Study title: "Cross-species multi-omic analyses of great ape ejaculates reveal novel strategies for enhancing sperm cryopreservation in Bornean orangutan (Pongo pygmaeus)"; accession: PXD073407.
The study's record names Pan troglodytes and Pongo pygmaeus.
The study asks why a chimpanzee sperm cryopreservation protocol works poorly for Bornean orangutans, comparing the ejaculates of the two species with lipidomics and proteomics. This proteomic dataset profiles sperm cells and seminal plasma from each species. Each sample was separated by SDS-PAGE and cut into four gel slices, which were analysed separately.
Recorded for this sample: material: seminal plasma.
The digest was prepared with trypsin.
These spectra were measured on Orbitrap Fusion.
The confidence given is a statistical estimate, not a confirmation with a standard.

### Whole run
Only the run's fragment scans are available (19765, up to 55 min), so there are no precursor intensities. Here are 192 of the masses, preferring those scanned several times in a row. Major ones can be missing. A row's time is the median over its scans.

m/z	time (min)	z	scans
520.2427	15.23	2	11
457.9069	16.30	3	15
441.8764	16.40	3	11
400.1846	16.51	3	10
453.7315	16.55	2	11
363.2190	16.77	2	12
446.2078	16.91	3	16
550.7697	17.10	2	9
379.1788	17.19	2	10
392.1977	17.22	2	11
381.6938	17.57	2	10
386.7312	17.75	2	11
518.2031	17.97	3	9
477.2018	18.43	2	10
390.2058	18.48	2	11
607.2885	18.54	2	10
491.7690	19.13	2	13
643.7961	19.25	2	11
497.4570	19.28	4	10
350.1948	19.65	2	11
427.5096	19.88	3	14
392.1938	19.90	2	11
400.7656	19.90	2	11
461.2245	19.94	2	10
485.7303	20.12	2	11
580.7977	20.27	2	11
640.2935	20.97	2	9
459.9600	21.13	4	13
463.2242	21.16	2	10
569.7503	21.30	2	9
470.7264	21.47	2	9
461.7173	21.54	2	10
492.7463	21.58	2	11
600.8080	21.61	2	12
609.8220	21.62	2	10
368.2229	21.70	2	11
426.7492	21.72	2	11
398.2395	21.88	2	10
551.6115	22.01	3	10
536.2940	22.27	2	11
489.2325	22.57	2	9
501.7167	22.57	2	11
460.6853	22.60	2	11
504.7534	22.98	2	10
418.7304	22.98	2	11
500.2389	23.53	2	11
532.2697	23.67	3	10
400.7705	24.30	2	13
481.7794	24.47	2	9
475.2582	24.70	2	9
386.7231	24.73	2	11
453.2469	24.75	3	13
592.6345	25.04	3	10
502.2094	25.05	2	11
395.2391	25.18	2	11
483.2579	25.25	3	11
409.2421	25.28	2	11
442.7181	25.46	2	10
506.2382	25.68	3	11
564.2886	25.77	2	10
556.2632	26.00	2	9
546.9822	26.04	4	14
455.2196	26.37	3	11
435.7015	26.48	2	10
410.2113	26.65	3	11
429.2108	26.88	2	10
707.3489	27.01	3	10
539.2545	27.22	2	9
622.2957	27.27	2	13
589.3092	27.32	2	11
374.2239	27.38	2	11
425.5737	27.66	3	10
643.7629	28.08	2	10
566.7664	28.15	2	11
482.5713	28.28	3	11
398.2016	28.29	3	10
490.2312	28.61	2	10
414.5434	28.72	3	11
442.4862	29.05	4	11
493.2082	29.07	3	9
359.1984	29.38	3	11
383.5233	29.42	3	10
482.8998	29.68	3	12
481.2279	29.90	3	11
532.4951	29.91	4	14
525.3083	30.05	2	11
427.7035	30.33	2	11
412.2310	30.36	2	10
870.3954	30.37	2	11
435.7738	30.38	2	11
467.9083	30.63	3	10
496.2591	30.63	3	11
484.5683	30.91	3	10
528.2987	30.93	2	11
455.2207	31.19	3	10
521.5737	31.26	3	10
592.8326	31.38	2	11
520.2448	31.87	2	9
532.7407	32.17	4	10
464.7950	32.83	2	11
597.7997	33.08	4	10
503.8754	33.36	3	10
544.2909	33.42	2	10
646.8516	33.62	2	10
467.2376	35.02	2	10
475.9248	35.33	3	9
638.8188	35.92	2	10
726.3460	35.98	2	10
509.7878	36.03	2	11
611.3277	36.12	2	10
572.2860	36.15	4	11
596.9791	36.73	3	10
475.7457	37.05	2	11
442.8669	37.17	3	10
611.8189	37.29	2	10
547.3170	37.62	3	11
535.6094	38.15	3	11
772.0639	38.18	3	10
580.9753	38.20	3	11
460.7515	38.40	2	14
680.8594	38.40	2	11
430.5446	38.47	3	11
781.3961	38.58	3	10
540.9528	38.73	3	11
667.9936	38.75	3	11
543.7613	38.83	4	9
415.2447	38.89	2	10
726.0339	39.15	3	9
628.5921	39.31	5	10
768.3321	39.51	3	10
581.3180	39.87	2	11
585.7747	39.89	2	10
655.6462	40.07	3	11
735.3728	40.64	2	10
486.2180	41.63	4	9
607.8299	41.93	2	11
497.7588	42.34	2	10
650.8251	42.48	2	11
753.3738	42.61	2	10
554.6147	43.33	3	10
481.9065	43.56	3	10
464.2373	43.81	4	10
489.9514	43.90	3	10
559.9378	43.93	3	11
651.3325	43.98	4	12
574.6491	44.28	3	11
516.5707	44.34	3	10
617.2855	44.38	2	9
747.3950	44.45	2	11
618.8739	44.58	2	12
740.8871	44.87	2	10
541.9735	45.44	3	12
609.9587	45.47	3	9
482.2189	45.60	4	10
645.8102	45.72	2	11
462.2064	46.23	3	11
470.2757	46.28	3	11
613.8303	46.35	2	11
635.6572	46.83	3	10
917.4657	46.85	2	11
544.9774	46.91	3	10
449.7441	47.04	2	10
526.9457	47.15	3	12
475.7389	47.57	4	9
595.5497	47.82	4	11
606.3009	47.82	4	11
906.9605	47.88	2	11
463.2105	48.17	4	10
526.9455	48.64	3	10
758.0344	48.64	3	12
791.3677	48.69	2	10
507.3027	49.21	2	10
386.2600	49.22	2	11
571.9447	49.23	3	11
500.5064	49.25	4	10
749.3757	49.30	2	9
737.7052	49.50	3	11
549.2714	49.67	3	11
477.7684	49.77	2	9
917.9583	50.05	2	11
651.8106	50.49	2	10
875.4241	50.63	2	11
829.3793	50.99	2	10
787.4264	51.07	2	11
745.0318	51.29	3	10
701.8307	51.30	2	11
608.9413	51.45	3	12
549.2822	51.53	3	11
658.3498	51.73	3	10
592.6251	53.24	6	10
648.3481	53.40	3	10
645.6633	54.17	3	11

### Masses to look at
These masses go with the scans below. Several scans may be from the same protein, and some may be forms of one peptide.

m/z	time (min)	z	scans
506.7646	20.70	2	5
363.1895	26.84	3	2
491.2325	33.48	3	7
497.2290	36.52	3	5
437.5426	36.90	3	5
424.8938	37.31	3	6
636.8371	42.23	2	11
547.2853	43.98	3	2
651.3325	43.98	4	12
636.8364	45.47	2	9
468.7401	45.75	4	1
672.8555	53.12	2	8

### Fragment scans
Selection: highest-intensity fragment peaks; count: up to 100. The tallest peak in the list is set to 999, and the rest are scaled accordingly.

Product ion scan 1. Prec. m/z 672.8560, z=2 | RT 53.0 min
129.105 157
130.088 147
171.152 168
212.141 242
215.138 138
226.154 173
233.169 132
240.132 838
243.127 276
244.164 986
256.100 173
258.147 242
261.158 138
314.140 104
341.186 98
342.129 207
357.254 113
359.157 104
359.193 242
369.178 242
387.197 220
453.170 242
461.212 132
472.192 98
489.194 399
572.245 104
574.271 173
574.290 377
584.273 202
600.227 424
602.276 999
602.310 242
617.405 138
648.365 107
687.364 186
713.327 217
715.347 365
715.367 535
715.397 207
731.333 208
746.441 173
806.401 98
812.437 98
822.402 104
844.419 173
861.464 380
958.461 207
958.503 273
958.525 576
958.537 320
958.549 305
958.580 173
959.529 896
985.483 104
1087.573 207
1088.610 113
Fragment annotation: y1-NH3 at 130.09; y2-H2O at 226.15; b3-H2O at 240.13; y2 at 244.16; b3 at 258.15; internal EPD at 342.13; y3 at 357.25; b4-H2O at 369.18; y5 at 617.41; internal PDEFLI at 715.37; y6 at 746.44; y7 at 861.46; y8 at 958.53; y9 at 1087.57
Putative peptide: GSIEPDEFLIPK
Assignment confidence: 0.99
Source protein: Kallikrein-related peptidase 3 (KLK3, M1KC43, Pongo pygmaeus)

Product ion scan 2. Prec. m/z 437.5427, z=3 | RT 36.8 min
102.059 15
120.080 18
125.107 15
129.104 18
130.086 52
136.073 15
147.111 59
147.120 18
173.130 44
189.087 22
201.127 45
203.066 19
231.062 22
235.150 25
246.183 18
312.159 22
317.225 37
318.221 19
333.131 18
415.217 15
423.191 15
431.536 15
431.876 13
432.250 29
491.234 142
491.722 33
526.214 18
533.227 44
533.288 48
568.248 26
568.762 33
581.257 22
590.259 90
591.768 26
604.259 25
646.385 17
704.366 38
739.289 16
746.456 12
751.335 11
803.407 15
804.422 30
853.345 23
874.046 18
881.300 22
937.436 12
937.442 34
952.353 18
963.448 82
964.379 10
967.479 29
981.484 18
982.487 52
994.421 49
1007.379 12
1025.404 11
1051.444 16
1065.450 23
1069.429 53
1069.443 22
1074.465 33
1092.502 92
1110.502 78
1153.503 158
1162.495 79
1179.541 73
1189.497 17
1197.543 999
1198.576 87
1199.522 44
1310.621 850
Fragment annotation: y1-H2O at 129.10; y1-NH3 at 130.09; y1 at 147.11; a2 at 173.13; b2 at 201.13; y2 at 246.18; b3-H2O at 312.16; y3 at 317.23; y4-NH3 at 415.22; precursor-H2O(3+) at 431.54; precursor-NH3(3+) at 431.88; y4 at 432.25; y9(2+) at 491.23; y5 at 533.29; y11-H2O(2+) at 590.26; y6 at 646.39; y9-H2O at 963.45; y9 at 981.48; b9 at 994.42; b10 at 1065.45; y10-H2O at 1092.50; y10 at 1110.50; y11-H2O at 1179.54; y11 at 1197.54; precursor at 1310.62
Putative peptide: LSEPAEITDAVK and a calcium ion in place of two protons (+37.947 Da), position not fixed by the fragments
Assignment confidence: 0.90
Source protein: Kallikrein-related peptidase 3 (KLK3, M1KC43, Pongo pygmaeus)

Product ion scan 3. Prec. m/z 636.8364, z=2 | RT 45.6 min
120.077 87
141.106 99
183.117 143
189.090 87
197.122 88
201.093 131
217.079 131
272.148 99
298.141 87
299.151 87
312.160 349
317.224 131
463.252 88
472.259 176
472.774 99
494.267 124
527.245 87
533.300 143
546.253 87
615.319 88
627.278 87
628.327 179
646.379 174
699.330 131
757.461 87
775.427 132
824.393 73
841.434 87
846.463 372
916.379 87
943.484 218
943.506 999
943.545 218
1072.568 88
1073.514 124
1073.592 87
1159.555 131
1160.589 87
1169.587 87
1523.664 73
Relative to scan 2, the neutral mass is about 37.95 Da lighter. Recurring here: that scan's y3, y5 and y6. Moved by the same mass, divided by the ion's charge: scan 2's y9(2+) to 472.26, y10 to 1072.57.
Fragment annotation: b2-H2O at 183.12; internal EPA at 298.14; b3-H2O at 312.16; y3 at 317.22; y9-H2O(2+) at 463.25; y9(2+) at 472.26; y5 at 533.30; precursor-NH3(2+) at 628.33; y6 at 646.38; y7 at 775.43; b8 at 841.43; y8 at 846.46; y9 at 943.51; y10 at 1072.57
Putative peptide: LSEPAEITDAVK
Assignment confidence: 0.99
Source protein: Kallikrein-related peptidase 3 (KLK3, M1KC43, Pongo pygmaeus)

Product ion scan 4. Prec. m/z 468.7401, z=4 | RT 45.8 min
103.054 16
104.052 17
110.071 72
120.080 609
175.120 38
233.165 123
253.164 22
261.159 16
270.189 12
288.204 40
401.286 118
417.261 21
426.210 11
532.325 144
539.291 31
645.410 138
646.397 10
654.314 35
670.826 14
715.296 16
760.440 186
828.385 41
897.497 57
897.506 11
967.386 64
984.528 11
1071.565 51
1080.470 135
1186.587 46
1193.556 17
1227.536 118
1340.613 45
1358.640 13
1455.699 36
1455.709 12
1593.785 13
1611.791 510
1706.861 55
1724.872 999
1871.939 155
Fragment annotation: M immonium at 104.05; H immonium at 110.07; F immonium at 120.08; y1 at 175.12; a2 at 233.17; b2 at 261.16; y2 at 288.20; y3 at 401.29; b3 at 417.26; internal RPGD at 426.21; y4 at 532.33; y5 at 645.41; y6 at 760.44; y7 at 897.50; y8 at 984.53; y9 at 1071.57; y10 at 1186.59; b11 at 1227.54; b12 at 1340.61; y12 at 1358.64; y13 at 1455.70; y14-H2O at 1593.79; y14 at 1611.79; y15-H2O at 1706.86; y15 at 1724.87; precursor at 1871.94
Putative peptide: FLRPGDDSSHDLMLLR
Assignment confidence: 0.99
Source protein: Kallikrein-related peptidase 3 (KLK3, M1KC43, Pongo pygmaeus)

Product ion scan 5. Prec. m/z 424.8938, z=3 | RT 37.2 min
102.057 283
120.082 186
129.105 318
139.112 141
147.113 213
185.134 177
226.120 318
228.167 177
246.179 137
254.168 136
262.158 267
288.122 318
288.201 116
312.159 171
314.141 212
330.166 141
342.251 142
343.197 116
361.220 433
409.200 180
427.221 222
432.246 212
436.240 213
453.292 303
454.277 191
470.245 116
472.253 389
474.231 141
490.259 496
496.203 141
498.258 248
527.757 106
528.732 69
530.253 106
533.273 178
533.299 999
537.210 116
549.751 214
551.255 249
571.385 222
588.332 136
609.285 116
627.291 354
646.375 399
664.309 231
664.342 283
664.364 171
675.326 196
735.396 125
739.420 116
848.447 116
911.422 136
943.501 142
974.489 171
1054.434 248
Same neutral mass as scan 3, at another charge, but 8 min earlier. Shared peaks include that scan's y5, y6, y9 and y9(2+).
Fragment annotation: y1 at 147.11; y2 at 246.18; b3-H2O at 312.16; b3 at 330.17; b4-H2O at 409.20; b4 at 427.22; y4 at 432.25; y9(2+) at 472.25; b5 at 498.26; y5 at 533.30; b6-H2O at 609.29; b6 at 627.29; y6 at 646.38; y9 at 943.50
Putative peptide: LSEPAEITDAVK
Assignment confidence: 0.99
Source protein: Kallikrein-related peptidase 3 (KLK3, M1KC43, Pongo pygmaeus)

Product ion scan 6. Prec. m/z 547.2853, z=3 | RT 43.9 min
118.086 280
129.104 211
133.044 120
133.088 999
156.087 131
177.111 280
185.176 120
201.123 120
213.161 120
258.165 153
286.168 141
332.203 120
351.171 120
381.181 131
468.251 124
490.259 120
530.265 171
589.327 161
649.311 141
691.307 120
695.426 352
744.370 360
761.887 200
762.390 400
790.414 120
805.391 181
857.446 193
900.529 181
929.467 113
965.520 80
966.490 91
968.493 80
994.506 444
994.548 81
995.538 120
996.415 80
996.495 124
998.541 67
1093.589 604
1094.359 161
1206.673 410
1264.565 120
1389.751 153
Fragment annotation: y1 at 118.09; C(cam) immonium at 133.04; b3-NH3(2+) at 177.11; b4 at 530.27; b6 at 744.37; b13(2+) at 761.89; b7 at 857.45; b8 at 994.51; b9 at 1093.59; b10 at 1206.67; b12-H2O at 1389.75
Putative peptide: KLQC(cam)VDLHVISNDV
Assignment confidence: 0.99
Source protein: Kallikrein-related peptidase 3 (KLK3, M1KC43, Pongo pygmaeus)

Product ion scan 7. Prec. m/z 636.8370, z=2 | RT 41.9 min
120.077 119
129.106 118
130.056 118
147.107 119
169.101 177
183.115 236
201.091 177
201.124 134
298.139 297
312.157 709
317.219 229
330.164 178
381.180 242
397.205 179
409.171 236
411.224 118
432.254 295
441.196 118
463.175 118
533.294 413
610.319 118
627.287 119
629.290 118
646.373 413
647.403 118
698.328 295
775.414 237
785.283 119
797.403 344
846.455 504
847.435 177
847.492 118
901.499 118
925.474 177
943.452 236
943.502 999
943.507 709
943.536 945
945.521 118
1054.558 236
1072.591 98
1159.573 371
The same neutral mass as scan 5, in a different charge state, but 5 min later. Shared peaks include scan 5's b3, b6, y5, y6 and y9.
Fragment annotation: b2-H2O at 183.12; b2 at 201.12; internal EPA at 298.14; b3-H2O at 312.16; y3 at 317.22; b3 at 330.16; internal PAEI at 411.22; y5 at 533.29; b6 at 627.29; y6 at 646.37; y7 at 775.41; y8 at 846.46; y9 at 943.51; y10-H2O at 1054.56; y11 at 1159.57
Putative peptide: LSEPAEITDAVK
Assignment confidence: 0.99
Source protein: Kallikrein-related peptidase 3 (KLK3, M1KC43, Pongo pygmaeus)

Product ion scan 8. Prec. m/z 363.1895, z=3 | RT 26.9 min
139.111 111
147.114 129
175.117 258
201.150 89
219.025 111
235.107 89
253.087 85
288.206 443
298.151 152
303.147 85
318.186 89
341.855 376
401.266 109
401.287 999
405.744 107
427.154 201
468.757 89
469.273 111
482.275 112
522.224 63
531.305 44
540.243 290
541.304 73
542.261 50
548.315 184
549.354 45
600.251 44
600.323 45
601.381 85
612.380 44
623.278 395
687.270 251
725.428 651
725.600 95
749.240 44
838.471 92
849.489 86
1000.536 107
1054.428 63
Relative to scan 4, the neutral mass is about 784.38 Da lighter. The peaks in common include that scan's y1, y2 and y3.
Fragment annotation: y1 at 175.12; y3(2+) at 201.15; y2 at 288.21; precursor-CH4SO(3+) at 341.86; y3 at 401.29; b4 at 427.15; b5-H2O at 522.22; y4-NH3 at 531.31; b5 at 540.24; y4 at 548.32; b6-CH4SO at 623.28; b6 at 687.27; y7-CH4SO at 849.49; y8 at 1000.54
Putative peptide: SSHDLM(ox)LLR
Assignment confidence: 0.99
Source protein: Kallikrein-related peptidase 3 (KLK3, M1KC43, Pongo pygmaeus)

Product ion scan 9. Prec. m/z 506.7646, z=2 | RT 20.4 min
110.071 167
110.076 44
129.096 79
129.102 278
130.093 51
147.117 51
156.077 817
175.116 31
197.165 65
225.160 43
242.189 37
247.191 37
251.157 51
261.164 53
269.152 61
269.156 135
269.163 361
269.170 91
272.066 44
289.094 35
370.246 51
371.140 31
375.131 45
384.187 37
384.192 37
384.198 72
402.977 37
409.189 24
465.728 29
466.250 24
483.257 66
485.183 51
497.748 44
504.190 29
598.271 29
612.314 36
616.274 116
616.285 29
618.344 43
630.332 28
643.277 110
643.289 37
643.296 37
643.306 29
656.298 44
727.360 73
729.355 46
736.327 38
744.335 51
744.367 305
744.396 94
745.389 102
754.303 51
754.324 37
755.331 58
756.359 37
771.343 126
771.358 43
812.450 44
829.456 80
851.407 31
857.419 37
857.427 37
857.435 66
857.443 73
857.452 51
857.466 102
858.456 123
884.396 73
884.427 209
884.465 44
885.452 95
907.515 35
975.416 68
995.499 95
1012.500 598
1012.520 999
Fragment annotation: H immonium at 110.07; y1 at 156.08; b2-NH3 at 225.16; b2 at 242.19; y2 at 269.16; b3 at 370.25; internal C(cam)VD at 375.13; y3 at 384.19; y4 at 483.26; b5-NH3 at 612.31; y5 at 643.29; b6 at 744.37; y6-NH3 at 754.32; y6 at 771.34; a7 at 829.46; b7 at 857.45; y7 at 884.43; precursor at 1012.52
Putative peptide: KLQC(cam)VDLH
Assignment confidence: 0.99
Source protein: Kallikrein-related peptidase 3 (KLK3, M1KC43, Pongo pygmaeus)

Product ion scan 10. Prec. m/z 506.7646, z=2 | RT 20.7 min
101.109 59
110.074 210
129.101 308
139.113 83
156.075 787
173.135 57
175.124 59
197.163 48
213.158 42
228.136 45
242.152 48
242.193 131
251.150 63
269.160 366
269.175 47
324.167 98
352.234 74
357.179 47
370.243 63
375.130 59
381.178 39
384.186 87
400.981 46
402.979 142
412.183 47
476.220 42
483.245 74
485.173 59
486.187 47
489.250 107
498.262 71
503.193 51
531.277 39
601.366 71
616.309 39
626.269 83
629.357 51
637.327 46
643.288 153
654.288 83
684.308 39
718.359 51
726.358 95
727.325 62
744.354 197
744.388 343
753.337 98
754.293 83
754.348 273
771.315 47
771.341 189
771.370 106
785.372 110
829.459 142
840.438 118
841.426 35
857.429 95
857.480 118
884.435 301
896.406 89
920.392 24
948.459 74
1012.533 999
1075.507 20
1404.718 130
Same precursor as scan 9 and at about the same time. Shared peaks include scan 9's b3, y1, y2, y3, y5, y6 and y7.
Fragment annotation: a1 at 101.11; H immonium at 110.07; y1 at 156.08; y2-H2O at 251.15; y2 at 269.16; b3-H2O at 352.23; b3 at 370.24; internal C(cam)VD at 375.13; y3 at 384.19; internal QC(cam)VD at 503.19; y5 at 643.29; b6-H2O at 726.36; y6-H2O at 753.34; y6 at 771.34; y7 at 884.44
Putative peptide: KLQC(cam)VDLH
Assignment confidence: 0.99
Source protein: Kallikrein-related peptidase 3 (KLK3, M1KC43, Pongo pygmaeus)

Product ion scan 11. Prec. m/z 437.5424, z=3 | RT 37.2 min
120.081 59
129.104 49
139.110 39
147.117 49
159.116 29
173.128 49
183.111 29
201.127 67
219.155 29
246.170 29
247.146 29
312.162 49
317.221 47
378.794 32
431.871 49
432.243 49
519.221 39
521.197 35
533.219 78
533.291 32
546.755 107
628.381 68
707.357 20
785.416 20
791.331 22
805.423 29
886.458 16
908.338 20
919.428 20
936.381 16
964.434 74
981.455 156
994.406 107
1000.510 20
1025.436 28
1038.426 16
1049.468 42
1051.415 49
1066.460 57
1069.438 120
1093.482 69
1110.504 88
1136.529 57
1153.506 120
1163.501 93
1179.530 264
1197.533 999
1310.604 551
The same precursor as scan 2 and at about the same time. Recurring here: that scan's b2, b9, y3, y4, y5, y10 and y11.
Fragment annotation: y1-H2O at 129.10; a2 at 173.13; b2-H2O at 183.11; b2 at 201.13; y3 at 317.22; precursor-NH3(3+) at 431.87; y4 at 432.24; y5 at 533.29; y10-H2O(2+) at 546.76; y9-NH3 at 964.43; y9 at 981.46; b9 at 994.41; y10-NH3 at 1093.48; y10 at 1110.50; y11-H2O at 1179.53; y11 at 1197.53
Putative peptide: LSEPAEITDAVK with a calcium ion in place of two protons (+37.947 Da) (unlocalised)
Assignment confidence: 0.90
Source protein: Kallikrein-related peptidase 3 (KLK3, M1KC43, Pongo pygmaeus)

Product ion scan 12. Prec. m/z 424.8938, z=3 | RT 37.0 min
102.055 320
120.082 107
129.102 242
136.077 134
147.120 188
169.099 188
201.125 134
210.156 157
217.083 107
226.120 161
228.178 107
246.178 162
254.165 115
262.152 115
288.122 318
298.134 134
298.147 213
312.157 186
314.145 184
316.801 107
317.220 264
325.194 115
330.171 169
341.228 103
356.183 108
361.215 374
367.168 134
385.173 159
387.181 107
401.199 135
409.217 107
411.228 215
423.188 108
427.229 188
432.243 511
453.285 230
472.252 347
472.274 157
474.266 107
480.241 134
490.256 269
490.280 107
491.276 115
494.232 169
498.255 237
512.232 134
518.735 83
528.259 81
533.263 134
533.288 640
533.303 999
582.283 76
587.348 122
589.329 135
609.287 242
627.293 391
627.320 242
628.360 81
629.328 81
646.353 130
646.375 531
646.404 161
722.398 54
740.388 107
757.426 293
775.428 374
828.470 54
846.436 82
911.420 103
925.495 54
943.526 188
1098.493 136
Same precursor as scan 5 and at about the same time. The peaks in common include scan 5's b3, b5, b6, y2, y4, y5, y6 and y9(2+).
Fragment annotation: E immonium at 102.06; y1-H2O at 129.10; b2 at 201.13; y2 at 246.18; b3-H2O at 312.16; y3 at 317.22; b3 at 330.17; internal SEPA at 385.17; internal ITDA at 401.20; y4 at 432.24; y9(2+) at 472.25; b5-H2O at 480.24; b5 at 498.26; y10-NH3(2+) at 528.26; y5 at 533.29; b6-H2O at 609.29; b6 at 627.29; y6-H2O at 628.36; y6 at 646.38; b7 at 740.39; y7 at 775.43; y9-H2O at 925.50; y9 at 943.53
Putative peptide: LSEPAEITDAVK
Assignment confidence: 0.99
Source protein: Kallikrein-related peptidase 3 (KLK3, M1KC43, Pongo pygmaeus)

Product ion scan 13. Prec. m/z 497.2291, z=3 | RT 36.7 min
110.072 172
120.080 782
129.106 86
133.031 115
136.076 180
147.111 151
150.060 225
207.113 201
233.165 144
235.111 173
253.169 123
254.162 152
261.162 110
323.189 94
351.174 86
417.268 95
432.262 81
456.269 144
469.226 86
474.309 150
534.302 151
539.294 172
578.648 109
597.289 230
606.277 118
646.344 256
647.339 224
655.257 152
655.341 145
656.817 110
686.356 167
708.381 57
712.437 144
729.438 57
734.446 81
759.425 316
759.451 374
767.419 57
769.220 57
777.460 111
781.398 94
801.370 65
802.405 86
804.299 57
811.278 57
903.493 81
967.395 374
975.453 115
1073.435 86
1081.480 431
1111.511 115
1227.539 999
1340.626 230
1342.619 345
Compared with scan 4, this peptide measures about 382.27 Da lighter. The peaks in common include that scan's b2, b3, b11 and b12. Moved by the same mass: scan 4's y4 to 150.06 (y1 here), y13 to 1073.44 (y10 here), y15 to 1342.62 (y12 here).
Fragment annotation: H immonium at 110.07; F immonium at 120.08; y1 at 150.06; a2 at 233.17; b2 at 261.16; b3 at 417.27; b6 at 686.36; b9 at 975.45; y10 at 1073.44; b11 at 1227.54; b12 at 1340.63; y12 at 1342.62
Putative peptide: FLRPGDDSSHDLM
Assignment confidence: 0.98
Source protein: Kallikrein-related peptidase 3 (KLK3, M1KC43, Pongo pygmaeus)

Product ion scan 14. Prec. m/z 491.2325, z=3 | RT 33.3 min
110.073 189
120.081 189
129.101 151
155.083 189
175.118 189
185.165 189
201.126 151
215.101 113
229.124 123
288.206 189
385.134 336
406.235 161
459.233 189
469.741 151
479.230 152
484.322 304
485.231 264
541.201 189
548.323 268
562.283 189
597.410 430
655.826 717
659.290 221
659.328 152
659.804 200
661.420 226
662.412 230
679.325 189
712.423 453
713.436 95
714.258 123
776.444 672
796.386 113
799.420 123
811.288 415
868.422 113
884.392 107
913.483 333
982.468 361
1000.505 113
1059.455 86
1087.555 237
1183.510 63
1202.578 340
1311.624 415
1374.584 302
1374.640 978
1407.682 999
Compared with scan 8, this peptide measures about 384.13 Da heavier. The peaks in common include that scan's y1, y2 and y4. Shifted by that mass: that scan's b4 to 811.29 (b8 here).
Fragment annotation: H immonium at 110.07; b2 at 155.08; y1 at 175.12; y2 at 288.21; b4 at 385.13; y4-CH4SO at 484.32; precursor-H2O(3+) at 485.23; y4 at 548.32; y5-CH4SO at 597.41; y6 at 776.44; b8 at 811.29; y7 at 913.48; y8 at 1000.51; y9 at 1087.56; y10 at 1202.58; y12 at 1374.64
Putative peptide: PGDDSSHDLM(ox)LLR
Assignment confidence: 0.99
Source protein: Kallikrein-related peptidase 3 (KLK3, M1KC43, Pongo pygmaeus)

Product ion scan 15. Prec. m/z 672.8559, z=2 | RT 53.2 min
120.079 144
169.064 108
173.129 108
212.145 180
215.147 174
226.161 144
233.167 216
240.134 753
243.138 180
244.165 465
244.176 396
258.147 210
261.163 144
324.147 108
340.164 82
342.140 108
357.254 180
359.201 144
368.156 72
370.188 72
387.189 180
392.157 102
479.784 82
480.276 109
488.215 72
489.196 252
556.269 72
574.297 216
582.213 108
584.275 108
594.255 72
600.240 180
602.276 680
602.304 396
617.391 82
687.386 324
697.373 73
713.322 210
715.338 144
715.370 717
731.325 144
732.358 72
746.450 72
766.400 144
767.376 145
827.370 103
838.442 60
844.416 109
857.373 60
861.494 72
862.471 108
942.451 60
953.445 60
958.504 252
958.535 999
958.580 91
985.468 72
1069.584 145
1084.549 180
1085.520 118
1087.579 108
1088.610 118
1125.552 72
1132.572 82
The same precursor as scan 1 and at about the same time. The peaks in common include scan 1's b3, y2, y3, y6, y8 and y9.
Fragment annotation: F immonium at 120.08; b3-H2O at 240.13; y2 at 244.17; b3 at 258.15; y3 at 357.25; b4 at 387.19; internal PDEFLI at 715.37; y6 at 746.45; b8-H2O at 857.37; y7 at 861.49; y8 at 958.54; y9-H2O at 1069.58; y9 at 1087.58
Putative peptide: GSIEPDEFLIPK
Assignment confidence: 0.99
Source protein: Kallikrein-related peptidase 3 (KLK3, M1KC43, Pongo pygmaeus)

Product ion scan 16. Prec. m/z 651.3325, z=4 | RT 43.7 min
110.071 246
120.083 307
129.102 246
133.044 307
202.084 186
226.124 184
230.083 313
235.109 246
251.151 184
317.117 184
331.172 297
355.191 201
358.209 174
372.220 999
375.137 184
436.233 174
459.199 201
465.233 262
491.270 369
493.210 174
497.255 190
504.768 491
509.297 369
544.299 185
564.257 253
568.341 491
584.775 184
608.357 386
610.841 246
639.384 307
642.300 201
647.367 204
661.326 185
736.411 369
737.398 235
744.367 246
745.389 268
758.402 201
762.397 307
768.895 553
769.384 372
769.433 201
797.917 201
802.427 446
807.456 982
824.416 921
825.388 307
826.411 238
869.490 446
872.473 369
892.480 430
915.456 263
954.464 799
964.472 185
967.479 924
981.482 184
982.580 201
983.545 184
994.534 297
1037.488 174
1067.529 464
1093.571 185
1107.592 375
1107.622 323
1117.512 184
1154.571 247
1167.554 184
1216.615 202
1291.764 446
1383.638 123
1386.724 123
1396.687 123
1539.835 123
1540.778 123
Fragment annotation: H immonium at 110.07; y1-H2O at 129.10; C(cam) immonium at 133.04; y3-NH3 at 355.19; y3 at 372.22; b7(2+) at 436.23; internal VC(cam)AQ at 459.20; y4-H2O at 491.27; b8(2+) at 504.77; b4 at 544.30; y5 at 608.36; b10(2+) at 610.84; y6 at 736.41; b19(3+) at 744.37; b6 at 758.40; b13(2+) at 768.90; y14(2+) at 797.92; y7 at 807.46; y8 at 967.48; b9 at 1107.59
Putative peptide: KLQC(pam)VDLHVISNDVC(cam)AQVHPQK
Assignment confidence: 0.70
Runners-up: anything else (confidence 0.30)
Source protein: Kallikrein-related peptidase 3 (KLK3, M1KC43, Pongo pygmaeus), if the peptide is right

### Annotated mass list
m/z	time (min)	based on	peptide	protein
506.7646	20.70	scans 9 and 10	KLQC(cam)VDLH	KLK3
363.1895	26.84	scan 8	SSHDLM(ox)LLR	KLK3
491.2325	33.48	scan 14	PGDDSSHDLM(ox)LLR	KLK3
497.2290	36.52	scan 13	FLRPGDDSSHDLM	KLK3
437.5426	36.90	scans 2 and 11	LSEPAEITDAVK, carrying a calcium ion in place of two protons (+37.947 Da) at an undetermined site	KLK3
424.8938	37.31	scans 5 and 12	LSEPAEITDAVK	KLK3
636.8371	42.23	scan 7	LSEPAEITDAVK	KLK3
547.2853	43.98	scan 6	KLQC(cam)VDLHVISNDV	KLK3
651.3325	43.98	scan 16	KLQC(pam)VDLHVISNDVC(cam)AQVHPQK (uncertain)	KLK3, if the peptide is right
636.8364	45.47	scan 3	LSEPAEITDAVK	KLK3
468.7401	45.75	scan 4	FLRPGDDSSHDLMLLR	KLK3
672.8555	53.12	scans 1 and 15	GSIEPDEFLIPK	KLK3

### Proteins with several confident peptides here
- Scans 1, 2, 3, 4, 5, 6, 7, 8, 9, 10, 11, 12, 13, 14 and 15: 8 peptides of Kallikrein-related peptidase 3 (KLK3, M1KC43, Pongo pygmaeus). These scans cover residues 110-137 and 158-183 of its 261 residues. Scan 16 may belong here too.